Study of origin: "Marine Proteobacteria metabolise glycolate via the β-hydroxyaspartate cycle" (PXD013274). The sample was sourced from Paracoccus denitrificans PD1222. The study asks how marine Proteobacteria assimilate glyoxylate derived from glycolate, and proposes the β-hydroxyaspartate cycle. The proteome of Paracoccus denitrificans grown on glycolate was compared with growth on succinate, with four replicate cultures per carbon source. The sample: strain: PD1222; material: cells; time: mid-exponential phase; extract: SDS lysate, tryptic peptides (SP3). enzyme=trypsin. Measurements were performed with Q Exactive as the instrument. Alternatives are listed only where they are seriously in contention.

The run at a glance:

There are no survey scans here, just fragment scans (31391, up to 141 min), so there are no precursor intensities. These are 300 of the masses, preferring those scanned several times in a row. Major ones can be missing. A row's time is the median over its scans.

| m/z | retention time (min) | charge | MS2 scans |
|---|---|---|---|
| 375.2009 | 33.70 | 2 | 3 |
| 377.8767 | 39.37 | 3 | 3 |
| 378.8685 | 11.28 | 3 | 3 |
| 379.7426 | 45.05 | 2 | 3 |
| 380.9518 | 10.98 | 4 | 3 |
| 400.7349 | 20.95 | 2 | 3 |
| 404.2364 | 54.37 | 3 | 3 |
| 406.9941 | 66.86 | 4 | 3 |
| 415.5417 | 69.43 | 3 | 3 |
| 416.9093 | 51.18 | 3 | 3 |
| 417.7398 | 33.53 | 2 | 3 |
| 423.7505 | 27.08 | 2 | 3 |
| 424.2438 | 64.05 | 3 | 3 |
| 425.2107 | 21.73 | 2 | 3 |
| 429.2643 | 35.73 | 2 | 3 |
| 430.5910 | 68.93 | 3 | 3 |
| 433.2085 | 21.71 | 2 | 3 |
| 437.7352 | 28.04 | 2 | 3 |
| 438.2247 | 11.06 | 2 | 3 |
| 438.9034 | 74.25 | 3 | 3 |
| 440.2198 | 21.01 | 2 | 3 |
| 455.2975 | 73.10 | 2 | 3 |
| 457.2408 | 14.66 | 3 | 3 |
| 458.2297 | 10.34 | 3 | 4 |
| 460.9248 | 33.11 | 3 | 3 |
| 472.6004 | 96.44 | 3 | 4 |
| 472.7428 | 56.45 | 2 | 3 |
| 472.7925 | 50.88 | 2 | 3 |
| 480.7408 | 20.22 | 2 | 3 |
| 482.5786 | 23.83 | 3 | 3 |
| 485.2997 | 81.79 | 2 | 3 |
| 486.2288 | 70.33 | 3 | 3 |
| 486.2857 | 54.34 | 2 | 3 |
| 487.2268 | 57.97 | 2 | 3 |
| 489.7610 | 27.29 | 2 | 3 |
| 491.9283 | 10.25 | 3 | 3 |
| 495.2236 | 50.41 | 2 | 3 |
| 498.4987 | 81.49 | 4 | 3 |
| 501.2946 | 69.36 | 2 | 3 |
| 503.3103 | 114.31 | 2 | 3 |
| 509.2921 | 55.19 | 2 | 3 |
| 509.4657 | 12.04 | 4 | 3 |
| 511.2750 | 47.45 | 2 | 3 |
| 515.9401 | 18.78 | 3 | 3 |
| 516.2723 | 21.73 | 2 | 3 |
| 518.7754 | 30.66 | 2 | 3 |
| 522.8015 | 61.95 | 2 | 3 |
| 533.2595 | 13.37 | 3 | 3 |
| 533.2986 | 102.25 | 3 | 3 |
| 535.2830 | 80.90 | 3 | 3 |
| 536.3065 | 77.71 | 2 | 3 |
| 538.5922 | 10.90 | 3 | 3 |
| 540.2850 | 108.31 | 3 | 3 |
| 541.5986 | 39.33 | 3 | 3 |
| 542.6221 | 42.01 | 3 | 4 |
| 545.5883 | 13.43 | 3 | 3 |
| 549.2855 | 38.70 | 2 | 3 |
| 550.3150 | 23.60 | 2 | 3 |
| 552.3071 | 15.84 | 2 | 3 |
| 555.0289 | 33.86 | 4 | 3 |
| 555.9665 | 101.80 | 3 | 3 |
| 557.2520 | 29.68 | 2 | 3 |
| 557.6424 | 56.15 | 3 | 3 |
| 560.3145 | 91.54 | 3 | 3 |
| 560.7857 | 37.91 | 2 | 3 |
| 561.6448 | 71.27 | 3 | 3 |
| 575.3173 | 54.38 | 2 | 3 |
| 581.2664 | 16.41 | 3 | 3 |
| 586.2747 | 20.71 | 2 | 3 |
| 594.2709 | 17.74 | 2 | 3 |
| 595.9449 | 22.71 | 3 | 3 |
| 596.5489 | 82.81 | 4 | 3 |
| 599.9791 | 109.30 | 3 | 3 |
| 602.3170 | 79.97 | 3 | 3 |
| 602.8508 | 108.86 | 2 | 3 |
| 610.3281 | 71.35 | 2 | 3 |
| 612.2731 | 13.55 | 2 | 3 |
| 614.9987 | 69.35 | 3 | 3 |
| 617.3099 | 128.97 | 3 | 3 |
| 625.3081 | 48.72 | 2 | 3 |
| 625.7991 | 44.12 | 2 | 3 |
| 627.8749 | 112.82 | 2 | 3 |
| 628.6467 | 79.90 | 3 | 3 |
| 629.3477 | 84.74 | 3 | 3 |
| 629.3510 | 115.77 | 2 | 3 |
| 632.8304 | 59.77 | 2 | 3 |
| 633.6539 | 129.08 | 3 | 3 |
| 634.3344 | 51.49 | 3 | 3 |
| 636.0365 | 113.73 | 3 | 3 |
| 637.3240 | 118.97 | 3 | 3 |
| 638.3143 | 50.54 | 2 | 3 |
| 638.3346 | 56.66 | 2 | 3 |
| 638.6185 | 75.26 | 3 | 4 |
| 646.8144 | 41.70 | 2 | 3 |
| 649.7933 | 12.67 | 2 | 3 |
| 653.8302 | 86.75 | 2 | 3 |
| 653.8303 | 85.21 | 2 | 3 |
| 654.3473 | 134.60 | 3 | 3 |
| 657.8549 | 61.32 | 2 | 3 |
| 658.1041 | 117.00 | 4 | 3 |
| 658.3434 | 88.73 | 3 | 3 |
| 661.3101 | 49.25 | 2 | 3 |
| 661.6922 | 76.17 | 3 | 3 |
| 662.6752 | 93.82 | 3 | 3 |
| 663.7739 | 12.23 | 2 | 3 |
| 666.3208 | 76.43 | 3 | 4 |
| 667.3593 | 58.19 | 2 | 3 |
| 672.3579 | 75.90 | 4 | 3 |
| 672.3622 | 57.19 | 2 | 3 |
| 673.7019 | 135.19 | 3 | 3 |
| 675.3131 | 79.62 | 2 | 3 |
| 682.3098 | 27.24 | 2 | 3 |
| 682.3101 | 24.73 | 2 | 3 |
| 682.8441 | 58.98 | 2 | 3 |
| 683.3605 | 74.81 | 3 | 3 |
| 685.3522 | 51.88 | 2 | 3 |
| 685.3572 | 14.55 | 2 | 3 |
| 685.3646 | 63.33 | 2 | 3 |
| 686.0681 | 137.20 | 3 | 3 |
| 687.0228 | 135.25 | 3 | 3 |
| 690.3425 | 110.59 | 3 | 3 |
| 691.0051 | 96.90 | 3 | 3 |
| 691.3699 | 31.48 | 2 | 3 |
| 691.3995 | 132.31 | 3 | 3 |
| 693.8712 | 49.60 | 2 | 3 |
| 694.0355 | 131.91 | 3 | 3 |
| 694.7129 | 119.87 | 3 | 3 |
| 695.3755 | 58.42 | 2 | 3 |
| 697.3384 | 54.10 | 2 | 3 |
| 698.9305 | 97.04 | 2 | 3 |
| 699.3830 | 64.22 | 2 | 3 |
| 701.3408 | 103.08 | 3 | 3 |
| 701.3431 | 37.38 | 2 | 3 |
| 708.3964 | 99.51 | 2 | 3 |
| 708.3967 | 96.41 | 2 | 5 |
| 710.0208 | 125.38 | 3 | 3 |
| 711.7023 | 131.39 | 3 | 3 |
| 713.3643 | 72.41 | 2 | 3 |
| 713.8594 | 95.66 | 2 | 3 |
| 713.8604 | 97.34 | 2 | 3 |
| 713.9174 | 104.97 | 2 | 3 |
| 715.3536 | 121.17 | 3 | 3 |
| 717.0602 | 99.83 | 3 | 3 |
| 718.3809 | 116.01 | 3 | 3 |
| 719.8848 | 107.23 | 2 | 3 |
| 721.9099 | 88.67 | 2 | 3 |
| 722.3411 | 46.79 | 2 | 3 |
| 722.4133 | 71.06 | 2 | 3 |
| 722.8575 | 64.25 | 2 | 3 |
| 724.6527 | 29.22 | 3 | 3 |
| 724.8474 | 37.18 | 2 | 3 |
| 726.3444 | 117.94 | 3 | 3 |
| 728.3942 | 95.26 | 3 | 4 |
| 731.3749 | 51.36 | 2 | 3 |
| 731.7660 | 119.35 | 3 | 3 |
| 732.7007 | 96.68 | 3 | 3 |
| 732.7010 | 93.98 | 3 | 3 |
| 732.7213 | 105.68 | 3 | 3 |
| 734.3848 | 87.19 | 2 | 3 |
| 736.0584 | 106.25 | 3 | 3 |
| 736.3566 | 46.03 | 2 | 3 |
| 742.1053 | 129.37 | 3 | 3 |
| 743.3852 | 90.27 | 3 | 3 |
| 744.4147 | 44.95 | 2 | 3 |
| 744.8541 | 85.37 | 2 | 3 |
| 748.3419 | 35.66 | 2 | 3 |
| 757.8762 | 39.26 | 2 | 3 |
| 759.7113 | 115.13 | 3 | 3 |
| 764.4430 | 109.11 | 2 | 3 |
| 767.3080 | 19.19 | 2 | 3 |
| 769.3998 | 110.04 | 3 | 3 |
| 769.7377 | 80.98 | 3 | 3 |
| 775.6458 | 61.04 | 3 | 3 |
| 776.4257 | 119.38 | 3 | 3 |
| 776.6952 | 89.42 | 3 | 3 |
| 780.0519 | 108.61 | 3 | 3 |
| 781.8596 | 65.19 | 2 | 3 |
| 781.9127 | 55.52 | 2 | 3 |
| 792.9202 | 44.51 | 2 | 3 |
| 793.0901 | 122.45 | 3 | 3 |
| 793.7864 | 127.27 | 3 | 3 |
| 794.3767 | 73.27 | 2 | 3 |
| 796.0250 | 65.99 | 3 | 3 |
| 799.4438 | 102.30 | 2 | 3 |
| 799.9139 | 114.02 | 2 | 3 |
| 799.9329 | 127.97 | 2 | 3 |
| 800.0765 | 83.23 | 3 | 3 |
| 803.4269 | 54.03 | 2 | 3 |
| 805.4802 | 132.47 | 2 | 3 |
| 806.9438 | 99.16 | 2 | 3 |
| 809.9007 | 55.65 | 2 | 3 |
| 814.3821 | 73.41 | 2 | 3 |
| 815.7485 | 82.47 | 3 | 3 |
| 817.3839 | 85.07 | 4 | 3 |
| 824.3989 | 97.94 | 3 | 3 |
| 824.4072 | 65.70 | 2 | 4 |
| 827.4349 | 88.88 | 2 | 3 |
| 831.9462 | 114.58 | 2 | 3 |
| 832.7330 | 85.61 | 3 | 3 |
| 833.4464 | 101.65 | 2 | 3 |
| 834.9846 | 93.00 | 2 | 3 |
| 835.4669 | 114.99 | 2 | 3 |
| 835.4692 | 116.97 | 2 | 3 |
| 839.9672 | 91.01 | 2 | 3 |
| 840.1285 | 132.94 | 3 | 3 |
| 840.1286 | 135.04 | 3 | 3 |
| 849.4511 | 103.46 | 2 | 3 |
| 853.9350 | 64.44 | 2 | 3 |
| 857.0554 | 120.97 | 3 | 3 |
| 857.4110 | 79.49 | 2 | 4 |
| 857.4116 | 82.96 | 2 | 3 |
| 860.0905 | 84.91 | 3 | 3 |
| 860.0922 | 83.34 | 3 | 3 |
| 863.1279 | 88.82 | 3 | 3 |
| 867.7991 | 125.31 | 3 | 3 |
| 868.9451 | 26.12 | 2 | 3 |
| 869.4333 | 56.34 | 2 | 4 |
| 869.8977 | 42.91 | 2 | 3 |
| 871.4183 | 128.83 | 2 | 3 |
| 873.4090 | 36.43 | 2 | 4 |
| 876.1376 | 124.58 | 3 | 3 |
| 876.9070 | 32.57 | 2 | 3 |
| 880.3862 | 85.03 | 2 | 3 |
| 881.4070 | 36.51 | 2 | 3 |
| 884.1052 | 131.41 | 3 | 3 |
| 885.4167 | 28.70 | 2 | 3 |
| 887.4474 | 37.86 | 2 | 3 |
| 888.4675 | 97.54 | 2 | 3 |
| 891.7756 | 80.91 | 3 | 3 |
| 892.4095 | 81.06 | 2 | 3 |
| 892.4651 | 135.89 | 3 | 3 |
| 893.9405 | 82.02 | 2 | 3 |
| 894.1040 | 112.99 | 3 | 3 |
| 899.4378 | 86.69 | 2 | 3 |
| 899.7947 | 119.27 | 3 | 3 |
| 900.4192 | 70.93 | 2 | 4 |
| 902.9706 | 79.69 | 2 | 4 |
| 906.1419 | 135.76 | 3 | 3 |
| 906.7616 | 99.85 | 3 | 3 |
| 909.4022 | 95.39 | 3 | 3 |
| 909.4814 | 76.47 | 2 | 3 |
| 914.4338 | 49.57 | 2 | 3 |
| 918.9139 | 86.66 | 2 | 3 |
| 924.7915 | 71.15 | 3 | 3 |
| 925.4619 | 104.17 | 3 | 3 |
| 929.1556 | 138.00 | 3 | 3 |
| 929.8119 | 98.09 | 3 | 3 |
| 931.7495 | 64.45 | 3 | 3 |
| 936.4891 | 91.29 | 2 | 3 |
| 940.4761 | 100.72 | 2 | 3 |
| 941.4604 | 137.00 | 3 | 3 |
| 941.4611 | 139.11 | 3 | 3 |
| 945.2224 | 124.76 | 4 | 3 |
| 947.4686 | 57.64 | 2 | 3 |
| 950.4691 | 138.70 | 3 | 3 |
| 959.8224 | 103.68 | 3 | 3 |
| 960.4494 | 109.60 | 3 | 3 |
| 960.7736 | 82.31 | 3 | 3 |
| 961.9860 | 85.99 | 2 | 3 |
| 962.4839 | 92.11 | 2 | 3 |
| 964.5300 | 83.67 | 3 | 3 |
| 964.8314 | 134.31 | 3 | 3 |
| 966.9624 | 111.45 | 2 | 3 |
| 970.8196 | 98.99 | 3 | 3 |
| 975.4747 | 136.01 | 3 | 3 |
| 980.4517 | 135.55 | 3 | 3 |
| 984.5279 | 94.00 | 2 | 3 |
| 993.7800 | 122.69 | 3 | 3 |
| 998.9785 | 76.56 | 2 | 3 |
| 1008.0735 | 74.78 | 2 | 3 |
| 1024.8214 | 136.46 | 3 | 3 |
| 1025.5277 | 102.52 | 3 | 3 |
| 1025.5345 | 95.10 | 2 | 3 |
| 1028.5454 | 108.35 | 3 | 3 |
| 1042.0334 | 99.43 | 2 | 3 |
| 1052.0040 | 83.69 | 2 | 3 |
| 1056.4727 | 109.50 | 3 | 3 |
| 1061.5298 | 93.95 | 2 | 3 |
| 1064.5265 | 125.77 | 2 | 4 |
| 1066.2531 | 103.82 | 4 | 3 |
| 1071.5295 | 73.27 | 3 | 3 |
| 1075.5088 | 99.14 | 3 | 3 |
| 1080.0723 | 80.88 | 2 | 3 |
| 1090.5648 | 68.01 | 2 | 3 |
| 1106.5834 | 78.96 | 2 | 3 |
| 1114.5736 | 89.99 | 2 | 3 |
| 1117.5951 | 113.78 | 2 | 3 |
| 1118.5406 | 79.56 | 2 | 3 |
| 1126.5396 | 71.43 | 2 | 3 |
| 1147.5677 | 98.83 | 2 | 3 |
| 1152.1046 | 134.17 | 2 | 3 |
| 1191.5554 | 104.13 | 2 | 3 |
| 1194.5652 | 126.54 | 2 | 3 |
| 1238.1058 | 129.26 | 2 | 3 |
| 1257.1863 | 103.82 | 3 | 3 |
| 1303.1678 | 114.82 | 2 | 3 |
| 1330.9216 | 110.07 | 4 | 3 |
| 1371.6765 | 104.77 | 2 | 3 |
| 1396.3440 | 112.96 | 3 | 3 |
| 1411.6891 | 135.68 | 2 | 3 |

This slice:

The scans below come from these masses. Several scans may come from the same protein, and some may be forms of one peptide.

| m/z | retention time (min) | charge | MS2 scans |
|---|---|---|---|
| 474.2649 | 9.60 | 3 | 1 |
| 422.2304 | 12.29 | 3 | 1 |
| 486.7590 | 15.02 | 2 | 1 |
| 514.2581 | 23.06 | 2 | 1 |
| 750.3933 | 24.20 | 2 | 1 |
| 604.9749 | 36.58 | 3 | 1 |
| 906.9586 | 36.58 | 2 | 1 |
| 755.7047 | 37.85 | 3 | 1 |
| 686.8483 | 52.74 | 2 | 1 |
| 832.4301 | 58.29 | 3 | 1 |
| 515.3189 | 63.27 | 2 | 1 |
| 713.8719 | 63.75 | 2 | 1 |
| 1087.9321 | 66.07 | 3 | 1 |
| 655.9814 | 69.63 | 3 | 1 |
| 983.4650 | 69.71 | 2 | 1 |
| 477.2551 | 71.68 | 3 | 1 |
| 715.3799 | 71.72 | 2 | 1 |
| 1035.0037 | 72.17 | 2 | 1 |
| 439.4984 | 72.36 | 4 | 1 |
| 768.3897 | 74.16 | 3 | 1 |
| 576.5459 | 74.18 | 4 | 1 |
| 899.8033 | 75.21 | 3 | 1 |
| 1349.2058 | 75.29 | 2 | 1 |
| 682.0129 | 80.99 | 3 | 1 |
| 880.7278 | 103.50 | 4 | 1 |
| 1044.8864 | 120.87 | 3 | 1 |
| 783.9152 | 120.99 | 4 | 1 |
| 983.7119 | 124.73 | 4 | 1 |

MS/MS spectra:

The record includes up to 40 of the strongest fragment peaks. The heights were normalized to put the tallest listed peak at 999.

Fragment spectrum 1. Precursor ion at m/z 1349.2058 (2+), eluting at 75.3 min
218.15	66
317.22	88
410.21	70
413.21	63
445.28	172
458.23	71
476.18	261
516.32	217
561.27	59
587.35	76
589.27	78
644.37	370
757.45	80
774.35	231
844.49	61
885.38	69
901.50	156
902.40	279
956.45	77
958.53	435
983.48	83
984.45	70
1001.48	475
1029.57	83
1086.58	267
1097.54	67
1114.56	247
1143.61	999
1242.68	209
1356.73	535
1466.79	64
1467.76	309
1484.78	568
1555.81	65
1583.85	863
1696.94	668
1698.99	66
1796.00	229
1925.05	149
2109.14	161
Proposed sequence: MSQELGQQVIVQNVGGAGGSLGAAQVAK (99%)
Protein: Uncharacterized protein UPF0065 (Pden_4401, A1BAC1)
Annotation: y2 at 218.15; y3 at 317.22; int. GQQV at 413.21; y4 at 445.28; int. SQEL at 458.23; b4 at 476.18; y5 at 516.32; a5 at 561.27; y6 at 587.35; b5 at 589.27; y7 at 644.37; y8 at 757.45; b7 at 774.35; y9 at 844.49; b8-NH3 at 885.38; y10 at 901.50; b8 at 902.40; y11 at 958.53; b9-H2O at 983.48; b9-NH3 at 984.45; b9 at 1001.48; y12 at 1029.57; y13 at 1086.58; b10-NH3 at 1097.54; b10 at 1114.56; y14 at 1143.61; y15 at 1242.68; y16 at 1356.73; y17-H2O at 1466.79; y17-NH3 at 1467.76; y17 at 1484.78; y18 at 1583.85; y19 at 1696.94; y20 at 1796.00; y23 at 2109.14

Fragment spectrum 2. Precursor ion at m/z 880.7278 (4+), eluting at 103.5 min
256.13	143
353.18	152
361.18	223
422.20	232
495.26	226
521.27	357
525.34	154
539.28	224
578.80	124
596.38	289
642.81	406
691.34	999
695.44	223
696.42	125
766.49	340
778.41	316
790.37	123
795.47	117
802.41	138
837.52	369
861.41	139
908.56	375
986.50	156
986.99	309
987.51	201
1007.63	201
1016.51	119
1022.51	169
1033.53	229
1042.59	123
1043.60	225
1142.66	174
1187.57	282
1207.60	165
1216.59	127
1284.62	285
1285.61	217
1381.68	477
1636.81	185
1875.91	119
Proposed sequence: VLVAAAAVAAAVVPPSASVPAAPASPPPASAASVQDGER (90%)
Protein: Translation initiation factor 2 (Pden_1931, A1B3D0)
Annotation: int. PSA at 256.13; int. PPSA at 353.18; y3 at 361.18; y8-H2O++ at 422.20; int. PAAPAS at 495.26; int. PPPASA at 521.27; b6 at 525.34; int. PPSASV at 539.28; b7 at 596.38; y13++ at 642.81; y14++ at 691.34; b8 at 695.44; b9 at 766.49; y7 at 790.37; b10 at 837.52; y8 at 861.41; b11 at 908.56; b12 at 1007.63; y22-H2O++ at 1022.51; y12 at 1187.57; y26++ at 1207.60; y13 at 1284.62; y14 at 1381.68; y17 at 1636.81; y20 at 1875.91

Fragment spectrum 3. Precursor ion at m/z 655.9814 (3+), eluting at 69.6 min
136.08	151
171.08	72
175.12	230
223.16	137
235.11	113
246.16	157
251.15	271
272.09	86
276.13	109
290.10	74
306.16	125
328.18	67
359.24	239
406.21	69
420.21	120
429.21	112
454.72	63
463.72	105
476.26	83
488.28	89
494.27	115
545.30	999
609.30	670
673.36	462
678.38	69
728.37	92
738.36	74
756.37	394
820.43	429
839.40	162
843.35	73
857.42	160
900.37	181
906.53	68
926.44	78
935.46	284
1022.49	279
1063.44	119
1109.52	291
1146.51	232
Proposed sequence: HLGSVDFTSSDFQGELAR (99%)
Protein: Translation initiation factor 2 (Pden_1931, A1B3D0)
Annotation: y1 at 175.12; a2 at 223.16; y2 at 246.16; b2 at 251.15; int. SSD-H2O at 272.09; int. FQ at 276.13; int. SSD at 290.10; y6-H2O++ at 328.18; y3 at 359.24; b8-H2O++ at 420.21; b8++ at 429.21; b9-H2O++ at 463.72; b5-H2O at 476.26; y4 at 488.28; b5 at 494.27; y5 at 545.30; b6 at 609.30; y6 at 673.36; a7 at 728.37; b7-H2O at 738.36; b7 at 756.37; y7 at 820.43; b8-H2O at 839.40; b8 at 857.42; b9-H2O at 926.44; y8 at 935.46; y9 at 1022.49; y10 at 1109.52; b11 at 1146.51

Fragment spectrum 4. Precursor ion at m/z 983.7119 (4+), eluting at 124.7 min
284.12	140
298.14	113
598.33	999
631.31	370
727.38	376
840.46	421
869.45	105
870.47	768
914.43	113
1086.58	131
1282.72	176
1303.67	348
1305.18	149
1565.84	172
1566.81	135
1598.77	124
Proposed sequence: DFAGQYGFDGQGYC[Carbamidomethyl]AVPEAGLYPGEPVFVLEPAPSAR (60%)
Protein: Translation initiation factor 2 (Pden_1931, A1B3D0), if the peptide is right
Annotation: int. PGE at 284.12; int. PEA at 298.14; y6 at 598.33; int. PEAGLY at 631.31; y7 at 727.38; y8 at 840.46; y12 at 1282.72; y15 at 1565.84

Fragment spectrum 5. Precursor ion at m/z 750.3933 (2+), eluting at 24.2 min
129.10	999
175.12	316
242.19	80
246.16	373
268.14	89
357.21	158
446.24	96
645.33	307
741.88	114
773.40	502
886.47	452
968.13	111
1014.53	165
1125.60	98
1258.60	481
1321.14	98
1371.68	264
Proposed sequence: KLDEQLQAQAEAR (99%)
Protein: Translation initiation factor 2 (Pden_1931, A1B3D0)
Annotation: y1 at 175.12; b2 at 242.19; y2 at 246.16; b3 at 357.21; y4 at 446.24; y6 at 645.33; precursor-NH3++ at 741.88; y7 at 773.40; y8 at 886.47; y9 at 1014.53; b10 at 1125.60; y11 at 1258.60; y12 at 1371.68

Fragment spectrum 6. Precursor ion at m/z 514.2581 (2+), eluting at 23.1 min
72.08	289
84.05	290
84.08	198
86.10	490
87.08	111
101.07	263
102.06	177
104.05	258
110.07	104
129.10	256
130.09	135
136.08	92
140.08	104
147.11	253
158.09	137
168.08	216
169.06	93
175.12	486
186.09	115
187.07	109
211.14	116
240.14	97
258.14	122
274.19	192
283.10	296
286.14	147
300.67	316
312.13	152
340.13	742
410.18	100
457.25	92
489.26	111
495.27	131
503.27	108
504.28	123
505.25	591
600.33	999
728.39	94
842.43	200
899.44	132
Proposed sequence: QGGGGAPAAWR (99%)
Protein: Translation initiation factor 2 (Pden_1931, A1B3D0)
Annotation: imm. Q-NH3 at 84.05; a1 at 101.07; a2 at 158.09; b2-H2O at 168.08; b2-NH3 at 169.06; y1 at 175.12; b2 at 186.09; int. APA at 240.14; b4-NH3 at 283.10; y5++ at 300.67; b5-NH3 at 340.13; b6-H2O at 410.18; y4 at 503.27; precursor-H2O++ at 505.25; y5 at 600.33; y7 at 728.39; y9 at 842.43; y10 at 899.44

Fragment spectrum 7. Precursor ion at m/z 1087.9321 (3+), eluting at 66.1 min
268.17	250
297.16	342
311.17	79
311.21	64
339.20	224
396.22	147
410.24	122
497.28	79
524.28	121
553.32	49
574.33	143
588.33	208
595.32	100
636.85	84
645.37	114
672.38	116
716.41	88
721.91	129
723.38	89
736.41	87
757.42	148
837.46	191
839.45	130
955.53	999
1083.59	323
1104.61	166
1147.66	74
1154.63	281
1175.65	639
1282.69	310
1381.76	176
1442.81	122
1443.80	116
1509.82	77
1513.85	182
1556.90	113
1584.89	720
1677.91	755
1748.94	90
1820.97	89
Proposed sequence: RAAPTPAATPVAAPAVAAPAQVQAQPAAAAGTAGLR (99%)
Protein: Translation initiation factor 2 (Pden_1931, A1B3D0)
Annotation: int. PVA at 268.17; int. PAQ at 297.16; int. AAPA at 311.17; int. PVAA at 339.20; int. PAQV at 396.22; int. PAVAA at 410.24; b5 at 497.28; int. PAQVQ at 524.28; y6 at 574.33; b13++ at 588.33; int. PAQVQA at 595.32; b14++ at 636.85; y7 at 645.37; b15++ at 672.38; y8 at 716.41; b16++ at 721.91; b8 at 736.41; b17++ at 757.42; b9 at 837.46; y18++ at 839.45; y11 at 955.53; y12 at 1083.59; b12 at 1104.61; a13 at 1147.66; y13 at 1154.63; b13 at 1175.65; y14 at 1282.69; y15 at 1381.76; b16 at 1442.81; y16 at 1509.82; b17 at 1513.85; a18 at 1556.90; b18 at 1584.89; y18 at 1677.91; y19 at 1748.94

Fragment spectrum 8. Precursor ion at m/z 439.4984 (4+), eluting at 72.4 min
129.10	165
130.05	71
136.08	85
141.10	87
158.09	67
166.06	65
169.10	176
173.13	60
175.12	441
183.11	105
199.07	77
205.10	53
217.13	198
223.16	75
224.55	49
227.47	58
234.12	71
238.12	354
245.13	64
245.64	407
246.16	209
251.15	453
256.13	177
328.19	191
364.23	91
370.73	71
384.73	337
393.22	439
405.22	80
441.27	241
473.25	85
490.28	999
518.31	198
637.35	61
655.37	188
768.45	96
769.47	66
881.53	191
Proposed sequence: LHLPGHLIPASEPFAR (99%)
Protein: Transcriptional regulator, LysR family (Pden_1904, A1B3A5)
Annotation: int. PA-CO at 141.10; y1-NH3 at 158.09; int. PA at 169.10; y1 at 175.12; int. PF-CO at 217.13; a2 at 223.16; int. PAS-H2O at 238.12; int. PF at 245.13; y4++ at 245.64; y2 at 246.16; b2 at 251.15; int. PAS at 256.13; b6++ at 328.19; b3 at 364.23; b7++ at 384.73; y3 at 393.22; int. HLPG at 405.22; b8++ at 441.27; y4-NH3 at 473.25; y4 at 490.28; b5 at 518.31; b6-H2O at 637.35; b6 at 655.37; b7 at 768.45; b8 at 881.53

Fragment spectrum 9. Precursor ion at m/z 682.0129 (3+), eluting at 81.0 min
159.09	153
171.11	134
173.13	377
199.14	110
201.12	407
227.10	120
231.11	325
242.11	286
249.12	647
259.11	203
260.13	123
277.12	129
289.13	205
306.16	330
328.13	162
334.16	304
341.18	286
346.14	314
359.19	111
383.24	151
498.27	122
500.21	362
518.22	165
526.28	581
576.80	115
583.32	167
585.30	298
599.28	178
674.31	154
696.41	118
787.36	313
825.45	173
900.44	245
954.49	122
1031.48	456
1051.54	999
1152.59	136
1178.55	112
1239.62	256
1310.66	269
Proposed sequence: EFSATVVASTPEELAEHVK (99%)
Protein: Uncharacterized protein UPF0065 (Pden_4401, A1BAC1)
Annotation: int. VA at 171.11; int. TV-CO at 173.13; int. VV at 199.14; int. TV at 201.12; int. PE at 227.10; int. SAT-H2O at 242.11; a2 at 249.12; b2-H2O at 259.11; int. SAT at 260.13; b2 at 277.12; b3-H2O at 346.14; int. SATV at 359.19; y3 at 383.24; b5-H2O at 518.22; y9++ at 526.28; y10++ at 576.80; y5 at 583.32; y6 at 696.41; y7 at 825.45; y8 at 954.49; y9 at 1051.54; y10 at 1152.59; y11 at 1239.62; y12 at 1310.66

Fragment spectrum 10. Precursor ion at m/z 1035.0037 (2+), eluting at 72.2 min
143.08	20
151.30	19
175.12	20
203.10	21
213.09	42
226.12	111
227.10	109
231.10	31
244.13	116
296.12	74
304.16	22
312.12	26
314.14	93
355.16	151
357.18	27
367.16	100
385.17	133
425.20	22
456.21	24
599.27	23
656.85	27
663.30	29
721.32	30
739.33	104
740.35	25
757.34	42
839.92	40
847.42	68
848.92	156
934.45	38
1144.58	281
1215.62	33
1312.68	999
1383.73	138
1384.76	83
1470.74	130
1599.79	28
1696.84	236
Proposed sequence: AATEPESAPAPLSALTEEER (99%)
Protein: Translation initiation factor 2 (Pden_1931, A1B3D0)
Annotation: b2 at 143.08; y1 at 175.12; int. TE-CO at 203.10; int. TE-H2O at 213.09; b3-H2O at 226.12; int. EP at 227.10; int. TE at 231.10; b3 at 244.13; int. PES-H2O at 296.12; y2 at 304.16; int. PES at 314.14; b4-H2O at 355.16; int. PESA at 385.17; b6 at 599.27; y12++ at 656.85; y5 at 663.30; b8-H2O at 739.33; b8 at 757.34; y16-H2O++ at 839.92; y7 at 847.42; y16++ at 848.92; y8 at 934.45; y10 at 1144.58; y11 at 1215.62; y12 at 1312.68; y13 at 1383.73; y14 at 1470.74; y15 at 1599.79; y16 at 1696.84

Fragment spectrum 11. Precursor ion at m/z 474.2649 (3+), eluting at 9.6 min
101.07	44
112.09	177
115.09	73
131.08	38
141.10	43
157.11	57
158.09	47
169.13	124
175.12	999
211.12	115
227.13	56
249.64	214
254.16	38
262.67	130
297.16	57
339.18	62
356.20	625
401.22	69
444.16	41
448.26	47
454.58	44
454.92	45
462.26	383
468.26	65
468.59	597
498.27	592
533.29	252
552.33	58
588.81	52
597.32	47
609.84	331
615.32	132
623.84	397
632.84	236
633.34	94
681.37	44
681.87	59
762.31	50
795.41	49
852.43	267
Proposed sequence: RAQPVGSARPPER (99%)
Protein: Translation initiation factor 2 (Pden_1931, A1B3D0)
Annotation: imm. Q at 101.07; imm. R-NH3 at 112.09; y1-H2O at 157.11; y1-NH3 at 158.09; y1 at 175.12; b2-NH3 at 211.12; b4++ at 227.13; y4++ at 249.64; int. AQP at 297.16; b3-NH3 at 339.18; b3 at 356.20; y3 at 401.22; b9++ at 462.26; precursor-H2O+++ at 468.26; precursor-NH3+++ at 468.59; y4 at 498.27; y10++ at 533.29; b5 at 552.33; y11-NH3++ at 588.81; y11++ at 597.32; b12-NH3++ at 615.32; b12++ at 623.84; y12++ at 632.84; y7-NH3 at 795.41; y8-NH3 at 852.43

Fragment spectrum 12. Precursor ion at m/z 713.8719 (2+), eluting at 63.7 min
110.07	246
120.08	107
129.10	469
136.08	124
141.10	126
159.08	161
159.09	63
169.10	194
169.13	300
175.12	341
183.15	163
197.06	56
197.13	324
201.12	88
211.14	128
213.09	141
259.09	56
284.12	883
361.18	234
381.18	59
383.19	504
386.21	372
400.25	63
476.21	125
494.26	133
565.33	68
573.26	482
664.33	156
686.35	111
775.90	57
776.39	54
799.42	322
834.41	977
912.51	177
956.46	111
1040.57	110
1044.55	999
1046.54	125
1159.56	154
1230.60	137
Proposed sequence: VPADPLPFEASQR (99%)
Protein: Translation initiation factor 2 (Pden_1931, A1B3D0)
Annotation: imm. F at 120.08; int. PA-CO at 141.10; int. AS at 159.08; int. PA at 169.10; a2 at 169.13; y1 at 175.12; int. PL-CO at 183.15; b2 at 197.13; int. PL at 211.14; int. DP at 213.09; int. PAD at 284.12; int. PADP at 381.18; b4 at 383.19; int. PADPL at 494.26; y5-NH3 at 573.26; y12++ at 664.33; y7 at 834.41; y9 at 1044.55; y10 at 1159.56; y11 at 1230.60

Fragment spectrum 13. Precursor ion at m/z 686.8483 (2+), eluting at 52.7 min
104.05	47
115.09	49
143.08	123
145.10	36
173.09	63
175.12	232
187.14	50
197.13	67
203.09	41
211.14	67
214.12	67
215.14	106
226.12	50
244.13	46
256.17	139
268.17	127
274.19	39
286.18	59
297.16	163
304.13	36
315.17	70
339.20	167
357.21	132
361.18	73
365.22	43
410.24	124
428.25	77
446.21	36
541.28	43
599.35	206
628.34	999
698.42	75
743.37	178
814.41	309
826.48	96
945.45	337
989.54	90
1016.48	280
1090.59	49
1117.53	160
Proposed sequence: AALTAMADPAVADR (99%)
Protein: Uncharacterized protein UPF0065 (Pden_4401, A1BAC1)
Annotation: imm. M at 104.05; a2 at 115.09; b2 at 143.08; int. TA-CO at 145.10; int. TA at 173.09; y1 at 175.12; int. LT-CO at 187.14; int. LT-H2O at 197.13; int. AM at 203.09; int. LT at 215.14; b3 at 256.17; int. PAV at 268.17; int. ALT at 286.18; int. TAM at 304.13; b4-H2O at 339.20; b4 at 357.21; y3 at 361.18; b5-H2O at 410.24; b5 at 428.25; b6-H2O at 541.28; y6 at 628.34; y7 at 743.37; y8 at 814.41; y9 at 945.45; y10 at 1016.48; y11 at 1117.53

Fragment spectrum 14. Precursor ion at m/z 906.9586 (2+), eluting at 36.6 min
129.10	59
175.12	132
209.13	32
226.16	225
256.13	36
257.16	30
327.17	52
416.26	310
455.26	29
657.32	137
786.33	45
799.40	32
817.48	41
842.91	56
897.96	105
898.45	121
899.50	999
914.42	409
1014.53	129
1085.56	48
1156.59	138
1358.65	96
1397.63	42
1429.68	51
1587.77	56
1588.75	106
Proposed sequence: KPGTASDAADPSAIDAAVR (99%)
Protein: Translation initiation factor 2 (Pden_1931, A1B3D0)
Annotation: y1 at 175.12; b2-NH3 at 209.13; b2 at 226.16; int. PGT at 256.13; y2-NH3 at 257.16; int. PGTA at 327.17; y4 at 416.26; b5 at 455.26; b7 at 657.32; b9 at 799.40; y18++ at 842.91; precursor-H2O++ at 897.96; precursor-NH3++ at 898.45; y9 at 899.50; b10 at 914.42; y10 at 1014.53; y11 at 1085.56; y12 at 1156.59; y14 at 1358.65; b15 at 1397.63; y15 at 1429.68; y17 at 1587.77

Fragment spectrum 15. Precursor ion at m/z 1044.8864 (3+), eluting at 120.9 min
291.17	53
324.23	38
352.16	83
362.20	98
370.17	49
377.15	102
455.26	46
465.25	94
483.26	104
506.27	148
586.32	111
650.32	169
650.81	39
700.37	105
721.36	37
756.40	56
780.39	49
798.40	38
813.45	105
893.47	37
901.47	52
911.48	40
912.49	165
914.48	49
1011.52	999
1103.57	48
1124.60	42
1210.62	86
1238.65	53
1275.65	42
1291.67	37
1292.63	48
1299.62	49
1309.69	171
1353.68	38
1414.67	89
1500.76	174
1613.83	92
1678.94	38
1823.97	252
Proposed sequence: GSGPALTDVLGNQVPIIFDNLPSASGHIASGK (99%)
Protein: Uncharacterized protein UPF0065 (Pden_4401, A1BAC1)
Annotation: y3 at 291.17; int. PII at 324.23; b5-H2O at 352.16; y4 at 362.20; b5 at 370.17; int. FDN at 377.15; a6 at 455.26; b6-H2O at 465.25; b6 at 483.26; y11++ at 506.27; int. PIIFD at 586.32; int. PIIFDN at 700.37; y8 at 756.40; b9-H2O at 780.39; b9 at 798.40; b10-H2O at 893.47; b10 at 911.48; y18++ at 912.49; y10 at 914.48; y11 at 1011.52; y12 at 1124.60; b13 at 1210.62; y13 at 1238.65; b14-H2O at 1291.67; b14 at 1309.69; y14 at 1353.68; y15 at 1500.76; y16 at 1613.83; y18 at 1823.97

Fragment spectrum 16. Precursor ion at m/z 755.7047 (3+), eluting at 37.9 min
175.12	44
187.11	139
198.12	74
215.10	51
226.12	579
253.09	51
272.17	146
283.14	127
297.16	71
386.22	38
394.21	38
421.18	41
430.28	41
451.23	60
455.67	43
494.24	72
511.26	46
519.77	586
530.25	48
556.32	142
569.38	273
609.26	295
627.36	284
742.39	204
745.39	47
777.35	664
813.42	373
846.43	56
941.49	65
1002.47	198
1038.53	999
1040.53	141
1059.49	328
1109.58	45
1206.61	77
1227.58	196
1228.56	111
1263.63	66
Proposed sequence: DVAAHDPAPQGPAPQADAGLNPR (99%)
Protein: Translation initiation factor 2 (Pden_1931, A1B3D0)
Annotation: y1 at 175.12; a2 at 187.11; int. PQ-CO at 198.12; b2 at 215.10; int. PQ at 226.12; int. HD at 253.09; y2 at 272.17; int. PQG at 283.14; int. APQ at 297.16; y3 at 386.22; int. PAPQ at 394.21; int. AHDP at 421.18; int. PAPQG at 451.23; b5 at 494.24; y10-NH3++ at 511.26; y10++ at 519.77; b11++ at 530.25; y5 at 556.32; b6 at 609.26; y6 at 627.36; y7 at 742.39; b8 at 777.35; y8 at 813.42; y9 at 941.49; b10 at 1002.47; y10 at 1038.53; b11 at 1059.49; y11 at 1109.58; y12 at 1206.61; b13 at 1227.58; y13 at 1263.63

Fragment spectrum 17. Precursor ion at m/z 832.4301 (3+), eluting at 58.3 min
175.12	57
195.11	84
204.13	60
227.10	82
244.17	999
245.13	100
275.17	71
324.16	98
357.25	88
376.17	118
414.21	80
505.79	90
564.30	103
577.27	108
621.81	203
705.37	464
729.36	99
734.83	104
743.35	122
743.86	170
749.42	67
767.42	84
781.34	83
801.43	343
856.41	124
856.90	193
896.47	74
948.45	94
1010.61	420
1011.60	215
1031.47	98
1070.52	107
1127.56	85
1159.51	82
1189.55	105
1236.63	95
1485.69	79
Proposed sequence: RQEYKPPEVDNEPEIATAALPK (90%)
Protein: Translation initiation factor 2 (Pden_1931, A1B3D0)
Annotation: int. PP at 195.11; int. PE at 227.10; y2 at 244.17; int. PPE at 324.16; y3 at 357.25; b3 at 414.21; y10++ at 505.79; b9++ at 564.30; b4 at 577.27; b10++ at 621.81; b5 at 705.37; b12-NH3++ at 734.83; b12++ at 743.35; b12++ isotope at 743.86; b14++ at 856.41; b16++ at 948.45; b12 at 1485.69

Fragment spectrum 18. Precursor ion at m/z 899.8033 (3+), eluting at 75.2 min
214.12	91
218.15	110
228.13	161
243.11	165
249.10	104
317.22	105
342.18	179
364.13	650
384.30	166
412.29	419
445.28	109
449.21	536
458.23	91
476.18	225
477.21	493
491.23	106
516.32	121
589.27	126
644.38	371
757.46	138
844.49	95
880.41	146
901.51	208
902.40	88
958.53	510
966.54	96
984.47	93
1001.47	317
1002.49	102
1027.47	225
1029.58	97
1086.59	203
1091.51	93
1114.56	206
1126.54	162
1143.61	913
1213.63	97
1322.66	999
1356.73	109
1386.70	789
Same neutral mass as scan 1, at another charge and at about the same time. Recurring here: scan 1's y8, y9, y10, y11, y12, y13, y14 and y16.
Proposed sequence: MSQELGQQVIVQNVGGAGGSLGAAQVAK (99%)
Protein: Uncharacterized protein UPF0065 (Pden_4401, A1BAC1)
Annotation: int. NV at 214.12; y2 at 218.15; int. QV at 228.13; int. QN at 243.11; y3 at 317.22; int. VQN at 342.18; y4 at 445.28; int. SQEL at 458.23; b4 at 476.18; y5 at 516.32; b5 at 589.27; y7 at 644.38; y8 at 757.46; y9 at 844.49; y10 at 901.51; b8 at 902.40; y11 at 958.53; b9 at 1001.47; y12 at 1029.58; y13 at 1086.59; b10 at 1114.56; y14 at 1143.61; b11 at 1213.63; y16 at 1356.73

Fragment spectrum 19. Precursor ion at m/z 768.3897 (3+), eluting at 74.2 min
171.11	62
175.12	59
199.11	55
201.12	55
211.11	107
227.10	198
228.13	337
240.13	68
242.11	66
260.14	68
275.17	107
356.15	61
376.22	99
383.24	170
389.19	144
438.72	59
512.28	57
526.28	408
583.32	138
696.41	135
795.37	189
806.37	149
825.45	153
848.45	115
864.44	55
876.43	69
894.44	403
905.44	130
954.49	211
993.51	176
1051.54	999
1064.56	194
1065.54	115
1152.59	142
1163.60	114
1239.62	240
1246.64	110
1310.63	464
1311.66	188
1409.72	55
Compared with scan 9, this peptide measures about 259.13 Da heavier. Shared peaks include scan 9's y5, y6, y7, y8, y9, y9++, y10 and y11.
Proposed sequence: MKEFSATVVASTPEELAEHVK (99%)
Protein: Uncharacterized protein UPF0065 (Pden_4401, A1BAC1)
Annotation: int. VA at 171.11; int. TP at 199.11; int. TV at 201.12; int. PE at 227.10; b2 at 260.14; int. PEE at 356.15; y3 at 383.24; b3 at 389.19; b8-H2O++ at 438.72; y4 at 512.28; y9++ at 526.28; y5 at 583.32; y6 at 696.41; b7 at 795.37; y7 at 825.45; b8-H2O at 876.43; b8 at 894.44; y8 at 954.49; b9 at 993.51; y9 at 1051.54; b10 at 1064.56; y10 at 1152.59; y11 at 1239.62; y13 at 1409.72

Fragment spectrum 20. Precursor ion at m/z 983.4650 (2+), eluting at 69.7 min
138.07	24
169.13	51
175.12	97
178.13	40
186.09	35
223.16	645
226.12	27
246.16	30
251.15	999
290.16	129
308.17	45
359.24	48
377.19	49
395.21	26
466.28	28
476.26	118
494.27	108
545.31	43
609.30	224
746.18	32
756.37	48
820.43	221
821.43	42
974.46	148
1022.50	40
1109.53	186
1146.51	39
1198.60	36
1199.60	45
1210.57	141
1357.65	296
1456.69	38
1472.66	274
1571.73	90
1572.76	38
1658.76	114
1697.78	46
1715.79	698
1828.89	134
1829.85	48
Same neutral mass as scan 3, at another charge and at about the same time. Recurring here: scan 3's b11, y1, y2, y3, y5, y7, y9 and y10.
Proposed sequence: HLGSVDFTSSDFQGELAR (99%)
Protein: Translation initiation factor 2 (Pden_1931, A1B3D0)
Annotation: y1 at 175.12; int. QG at 186.09; a2 at 223.16; y2 at 246.16; b2 at 251.15; b3-H2O at 290.16; b3 at 308.17; y3 at 359.24; b4-H2O at 377.19; b4 at 395.21; a5 at 466.28; b5-H2O at 476.26; b5 at 494.27; y5 at 545.31; b6 at 609.30; b7 at 756.37; y7 at 820.43; precursor-H2O++ at 974.46; y9 at 1022.50; y10 at 1109.53; b11 at 1146.51; y11 at 1210.57; y12 at 1357.65; y13 at 1472.66; y14 at 1571.73; y15 at 1658.76; y16-H2O at 1697.78; y16 at 1715.79; y17 at 1828.89

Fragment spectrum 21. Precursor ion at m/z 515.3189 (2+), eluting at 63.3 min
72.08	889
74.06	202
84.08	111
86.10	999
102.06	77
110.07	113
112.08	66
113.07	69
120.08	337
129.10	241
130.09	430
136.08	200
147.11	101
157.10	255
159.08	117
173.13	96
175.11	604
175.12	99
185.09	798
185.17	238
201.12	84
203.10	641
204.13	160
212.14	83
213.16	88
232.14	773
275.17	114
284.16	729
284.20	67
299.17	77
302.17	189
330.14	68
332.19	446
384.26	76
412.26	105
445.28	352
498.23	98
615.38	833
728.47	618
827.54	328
Proposed sequence: TTVIGIIGAGK (99%)
Protein: Translation initiation factor 2 (Pden_1931, A1B3D0)
Annotation: imm. V at 72.08; a1 at 74.06; imm. K-NH3 at 84.08; imm. L/I at 86.10; y1-H2O at 129.10; y1-NH3 at 130.09; y1 at 147.11; int. TV-CO at 173.13; a2 at 175.11; b2-H2O at 185.09; int. VI-CO at 185.17; int. TV at 201.12; b2 at 203.10; y2 at 204.13; int. VI at 213.16; y3 at 275.17; b3-H2O at 284.16; int. IGI at 284.20; int. IGAG at 299.17; b3 at 302.17; y4 at 332.19; y5 at 445.28; y7 at 615.38; y8 at 728.47; y9 at 827.54

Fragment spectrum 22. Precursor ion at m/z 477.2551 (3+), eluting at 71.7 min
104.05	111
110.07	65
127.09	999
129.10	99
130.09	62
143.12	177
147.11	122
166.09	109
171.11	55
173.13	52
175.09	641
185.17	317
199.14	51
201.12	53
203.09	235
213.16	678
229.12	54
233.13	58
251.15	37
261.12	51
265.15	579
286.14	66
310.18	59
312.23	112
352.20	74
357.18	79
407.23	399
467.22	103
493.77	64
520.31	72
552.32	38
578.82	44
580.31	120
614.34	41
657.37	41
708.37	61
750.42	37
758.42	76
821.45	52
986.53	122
Proposed sequence: AMAGIDLTHIPYK (99%)
Protein: Uncharacterized protein UPF0065 (Pden_4401, A1BAC1)
Annotation: imm. M at 104.05; imm. H at 110.07; y1-H2O at 129.10; y1-NH3 at 130.09; y1 at 147.11; a2 at 175.09; b2 at 203.09; int. GID at 286.14; y2 at 310.18; int. LTH at 352.20; int. AGID at 357.18; y3 at 407.23; int. DLTH at 467.22; y8++ at 493.77; y4 at 520.31; y10++ at 578.82; y11++ at 614.34; y5 at 657.37; y6 at 758.42; y8 at 986.53

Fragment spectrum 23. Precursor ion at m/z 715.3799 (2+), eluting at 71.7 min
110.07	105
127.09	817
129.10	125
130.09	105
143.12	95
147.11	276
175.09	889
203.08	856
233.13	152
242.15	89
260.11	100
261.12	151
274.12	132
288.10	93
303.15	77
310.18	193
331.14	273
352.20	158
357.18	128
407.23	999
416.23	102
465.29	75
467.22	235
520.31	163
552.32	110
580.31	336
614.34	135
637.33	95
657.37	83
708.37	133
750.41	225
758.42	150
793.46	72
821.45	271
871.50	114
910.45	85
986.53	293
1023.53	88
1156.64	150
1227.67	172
Same neutral mass as scan 22, in a different charge state and at about the same time. The peaks in common include that scan's y1, y2, y3, y4, y5, y6, y8 and y11++.
Proposed sequence: AMAGIDLTHIPYK (99%)
Protein: Uncharacterized protein UPF0065 (Pden_4401, A1BAC1)
Annotation: imm. H at 110.07; y1-H2O at 129.10; y1-NH3 at 130.09; y1 at 147.11; a2 at 175.09; b2 at 203.08; int. PY-CO at 233.13; int. AGI at 242.15; int. MAG at 260.11; int. PY at 261.12; b3 at 274.12; a4 at 303.15; y2 at 310.18; b4 at 331.14; int. LTH at 352.20; int. AGID at 357.18; y3 at 407.23; int. LTHI at 465.29; int. DLTH at 467.22; y4 at 520.31; y11++ at 614.34; y5 at 657.37; y6 at 758.42; y7 at 871.50; b9 at 910.45; y8 at 986.53; b10 at 1023.53; y10 at 1156.64; y11 at 1227.67

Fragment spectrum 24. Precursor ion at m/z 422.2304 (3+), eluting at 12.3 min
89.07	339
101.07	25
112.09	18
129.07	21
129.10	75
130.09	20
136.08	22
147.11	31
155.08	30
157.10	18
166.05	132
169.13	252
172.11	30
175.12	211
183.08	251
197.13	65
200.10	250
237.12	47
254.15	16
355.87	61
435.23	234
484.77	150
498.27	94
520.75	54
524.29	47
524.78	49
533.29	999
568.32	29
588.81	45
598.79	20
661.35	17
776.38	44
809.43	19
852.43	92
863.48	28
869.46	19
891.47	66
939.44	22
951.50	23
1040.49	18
Compared with scan 11, the neutral mass is about 156.10 Da lighter. Recurring here: scan 11's y1, y4 and y10++. Moved by the same mass: scan 11's b3 to 200.10 (b2 here).
Proposed sequence: AQPVGSARPPER (90%)
Protein: Translation initiation factor 2 (Pden_1931, A1B3D0)
Annotation: imm. Q at 101.07; imm. R-NH3 at 112.09; int. VG-CO at 129.10; int. VG at 157.10; int. PV-CO at 169.13; a2 at 172.11; y1 at 175.12; b2-NH3 at 183.08; int. PV at 197.13; b2 at 200.10; int. PVG at 254.15; y10+++ at 355.87; y8++ at 435.23; y9++ at 484.77; y4 at 498.27; y10-H2O++ at 524.29; y10-NH3++ at 524.78; y10++ at 533.29; int. PVGSAR at 568.32; y11-NH3++ at 588.81; y8-NH3 at 852.43; y8 at 869.46; y9-NH3 at 951.50
Probably mixed in: AGVTYDKDAAEK [z=3] - b2 at 129.07; y1 at 147.11; y6 at 661.35; y7 at 776.38; y8 at 939.44; y9 at 1040.49

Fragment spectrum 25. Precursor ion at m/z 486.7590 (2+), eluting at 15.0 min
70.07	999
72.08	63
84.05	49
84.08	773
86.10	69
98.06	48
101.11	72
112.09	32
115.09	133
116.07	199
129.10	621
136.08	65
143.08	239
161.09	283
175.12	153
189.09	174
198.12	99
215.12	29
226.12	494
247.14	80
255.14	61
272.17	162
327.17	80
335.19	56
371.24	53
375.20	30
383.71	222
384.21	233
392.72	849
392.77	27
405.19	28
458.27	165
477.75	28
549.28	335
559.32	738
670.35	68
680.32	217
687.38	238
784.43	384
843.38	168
Proposed sequence: STPQTSVPR (99%)
Protein: Translation initiation factor 2 (Pden_1931, A1B3D0)
Annotation: imm. P at 70.07; imm. V at 72.08; imm. Q-NH3 at 84.05; imm. R-NH3 at 112.09; a2 at 161.09; y1 at 175.12; b2 at 189.09; int. PQ-CO at 198.12; int. PQ at 226.12; y2-NH3 at 255.14; y2 at 272.17; int. TPQ at 327.17; y6-H2O++ at 335.19; y3 at 371.24; y7-H2O++ at 383.71; y7-NH3++ at 384.21; y7++ at 392.72; y4 at 458.27; precursor-H2O++ at 477.75; y5 at 559.32; y6-NH3 at 670.35; y6 at 687.38; y7 at 784.43

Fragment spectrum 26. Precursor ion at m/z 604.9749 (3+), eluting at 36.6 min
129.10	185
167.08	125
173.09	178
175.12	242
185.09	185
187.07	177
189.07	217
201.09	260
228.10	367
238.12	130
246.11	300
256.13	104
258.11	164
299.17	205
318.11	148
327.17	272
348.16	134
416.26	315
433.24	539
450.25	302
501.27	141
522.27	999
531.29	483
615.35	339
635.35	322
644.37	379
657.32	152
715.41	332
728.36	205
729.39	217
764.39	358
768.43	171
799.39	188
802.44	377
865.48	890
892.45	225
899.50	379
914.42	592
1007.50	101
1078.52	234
The same neutral mass as scan 14, in a different charge state and at about the same time. The peaks in common include scan 14's b7, b9, b10, y1, y4 and y9.
Proposed sequence: KPGTASDAADPSAIDAAVR (99%)
Protein: Translation initiation factor 2 (Pden_1931, A1B3D0)
Annotation: y1 at 175.12; int. PGT-H2O at 238.12; int. PGT at 256.13; int. DAA at 258.11; int. PGTA at 327.17; y4 at 416.26; y9++ at 450.25; y5 at 531.29; y6 at 644.37; b7 at 657.32; y7 at 715.41; b8 at 728.36; b9 at 799.39; y8 at 802.44; y9 at 899.50; b10 at 914.42
Probably mixed in: MGEQELPSYR [z=2] - b2 at 189.07; b3 at 318.11; y4 at 522.27; y5 at 635.35; y6 at 764.39; y7 at 892.45; y9 at 1078.52

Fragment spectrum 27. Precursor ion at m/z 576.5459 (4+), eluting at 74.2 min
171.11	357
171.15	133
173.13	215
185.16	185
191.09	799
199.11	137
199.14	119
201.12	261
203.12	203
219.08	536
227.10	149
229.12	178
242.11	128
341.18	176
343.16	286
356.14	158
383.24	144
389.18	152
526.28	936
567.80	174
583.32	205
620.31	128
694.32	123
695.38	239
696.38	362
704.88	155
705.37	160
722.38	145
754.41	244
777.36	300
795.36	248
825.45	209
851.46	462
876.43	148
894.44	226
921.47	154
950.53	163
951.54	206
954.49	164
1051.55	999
Same neutral mass as scan 19, in a different charge state and at about the same time. Shared peaks include that scan's b3, b8, y3, y5, y7, y8, y9 and y9++.
Proposed sequence: MKEFSATVVASTPEELAEHVK (99%)
Protein: Uncharacterized protein UPF0065 (Pden_4401, A1BAC1)
Annotation: int. VA at 171.11; int. VV-CO at 171.15; int. TV-CO at 173.13; int. TP at 199.11; int. VV at 199.14; int. TV at 201.12; int. PE at 227.10; int. PEE at 356.14; y3 at 383.24; b3 at 389.18; y9++ at 526.28; y10-H2O++ at 567.80; y5 at 583.32; y11++ at 620.31; b6 at 694.32; y13++ at 705.37; b7-H2O at 777.36; y7 at 825.45; b8-H2O at 876.43; b8 at 894.44; y8 at 954.49; y9 at 1051.55

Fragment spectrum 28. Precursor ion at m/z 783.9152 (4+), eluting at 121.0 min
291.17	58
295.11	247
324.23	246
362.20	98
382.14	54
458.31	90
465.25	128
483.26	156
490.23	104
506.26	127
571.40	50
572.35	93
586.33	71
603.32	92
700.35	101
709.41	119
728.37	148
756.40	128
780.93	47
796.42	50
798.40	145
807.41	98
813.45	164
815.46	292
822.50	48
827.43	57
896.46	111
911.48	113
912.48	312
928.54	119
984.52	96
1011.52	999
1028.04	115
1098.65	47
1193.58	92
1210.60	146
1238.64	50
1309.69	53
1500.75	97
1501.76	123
Same neutral mass as scan 15, at another charge and at about the same time. Recurring here: that scan's b14, y3, y4, y8, y11, y11++, y15 and y18++.
Proposed sequence: GSGPALTDVLGNQVPIIFDNLPSASGHIASGK (90%)
Protein: Uncharacterized protein UPF0065 (Pden_4401, A1BAC1)
Annotation: y3 at 291.17; int. PII at 324.23; y4 at 362.20; b6-H2O at 465.25; b6 at 483.26; int. IFDN at 490.23; y11++ at 506.26; y8 at 756.40; b9 at 798.40; y16++ at 807.41; y9 at 827.43; y10-H2O at 896.46; b10 at 911.48; y18++ at 912.48; y11 at 1011.52; b13-NH3 at 1193.58; b13 at 1210.60; b14 at 1309.69; y15 at 1500.75; y15 isotope at 1501.76

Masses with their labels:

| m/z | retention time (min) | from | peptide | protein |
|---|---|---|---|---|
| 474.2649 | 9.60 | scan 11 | RAQPVGSARPPER | Translation initiation factor 2 (A1B3D0) |
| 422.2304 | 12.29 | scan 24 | AQPVGSARPPER | Translation initiation factor 2 (A1B3D0) |
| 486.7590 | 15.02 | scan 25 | STPQTSVPR | Translation initiation factor 2 (A1B3D0) |
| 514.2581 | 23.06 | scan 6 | QGGGGAPAAWR | Translation initiation factor 2 (A1B3D0) |
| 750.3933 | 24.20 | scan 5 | KLDEQLQAQAEAR | Translation initiation factor 2 (A1B3D0) |
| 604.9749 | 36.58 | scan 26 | KPGTASDAADPSAIDAAVR | Translation initiation factor 2 (A1B3D0) |
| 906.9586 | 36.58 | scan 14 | KPGTASDAADPSAIDAAVR | Translation initiation factor 2 (A1B3D0) |
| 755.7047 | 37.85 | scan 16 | DVAAHDPAPQGPAPQADAGLNPR | Translation initiation factor 2 (A1B3D0) |
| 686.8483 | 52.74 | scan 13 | AALTAMADPAVADR | Uncharacterized protein UPF0065 (A1BAC1) |
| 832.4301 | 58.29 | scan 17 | RQEYKPPEVDNEPEIATAALPK | Translation initiation factor 2 (A1B3D0) |
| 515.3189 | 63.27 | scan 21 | TTVIGIIGAGK | Translation initiation factor 2 (A1B3D0) |
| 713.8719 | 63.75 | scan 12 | VPADPLPFEASQR | Translation initiation factor 2 (A1B3D0) |
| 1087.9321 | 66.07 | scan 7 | RAAPTPAATPVAAPAVAAPAQVQAQPAAAAGTAGLR | Translation initiation factor 2 (A1B3D0) |
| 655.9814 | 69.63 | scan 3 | HLGSVDFTSSDFQGELAR | Translation initiation factor 2 (A1B3D0) |
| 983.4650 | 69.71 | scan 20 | HLGSVDFTSSDFQGELAR | Translation initiation factor 2 (A1B3D0) |
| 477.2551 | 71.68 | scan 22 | AMAGIDLTHIPYK | Uncharacterized protein UPF0065 (A1BAC1) |
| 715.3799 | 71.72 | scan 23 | AMAGIDLTHIPYK | Uncharacterized protein UPF0065 (A1BAC1) |
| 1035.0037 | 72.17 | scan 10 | AATEPESAPAPLSALTEEER | Translation initiation factor 2 (A1B3D0) |
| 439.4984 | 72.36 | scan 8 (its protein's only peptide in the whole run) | LHLPGHLIPASEPFAR | Transcriptional regulator, LysR family (A1B3A5) (rests on one peptide) |
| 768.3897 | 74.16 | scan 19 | MKEFSATVVASTPEELAEHVK | Uncharacterized protein UPF0065 (A1BAC1) |
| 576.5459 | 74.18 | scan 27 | MKEFSATVVASTPEELAEHVK | Uncharacterized protein UPF0065 (A1BAC1) |
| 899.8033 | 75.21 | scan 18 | MSQELGQQVIVQNVGGAGGSLGAAQVAK | Uncharacterized protein UPF0065 (A1BAC1) |
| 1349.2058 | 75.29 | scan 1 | MSQELGQQVIVQNVGGAGGSLGAAQVAK | Uncharacterized protein UPF0065 (A1BAC1) |
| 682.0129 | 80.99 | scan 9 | EFSATVVASTPEELAEHVK | Uncharacterized protein UPF0065 (A1BAC1) |
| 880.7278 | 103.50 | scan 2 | VLVAAAAVAAAVVPPSASVPAAPASPPPASAASVQDGER | Translation initiation factor 2 (A1B3D0) |
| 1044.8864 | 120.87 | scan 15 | GSGPALTDVLGNQVPIIFDNLPSASGHIASGK | Uncharacterized protein UPF0065 (A1BAC1) |
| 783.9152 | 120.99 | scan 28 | GSGPALTDVLGNQVPIIFDNLPSASGHIASGK | Uncharacterized protein UPF0065 (A1BAC1) |
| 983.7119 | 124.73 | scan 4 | DFAGQYGFDGQGYC[Carbamidomethyl]AVPEAGLYPGEPVFVLEPAPSAR (uncertain) | Translation initiation factor 2 (A1B3D0), if the peptide is right |

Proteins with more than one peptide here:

- Scans 1, 9, 13, 15, 18, 19, 22, 23, 27 and 28: 6 peptides of Uncharacterized protein UPF0065 (Pden_4401, A1BAC1). These scans cover residues 55-82, 172-216 and 269-303 of its 321 residues.
- Scans 2, 3, 5, 6, 7, 10, 11, 12, 14, 16, 17, 20, 21, 24, 25 and 26: 14 peptides of Translation initiation factor 2 (Pden_1931, A1B3D0). These scans cover residues 95-123, 409-431, 544-563, 566-604, 662-670, 677-702, 705-740, 806-824, 941-953, 991-1012 and 1034-1044 of its 1096 residues. Scan 4 may belong here too.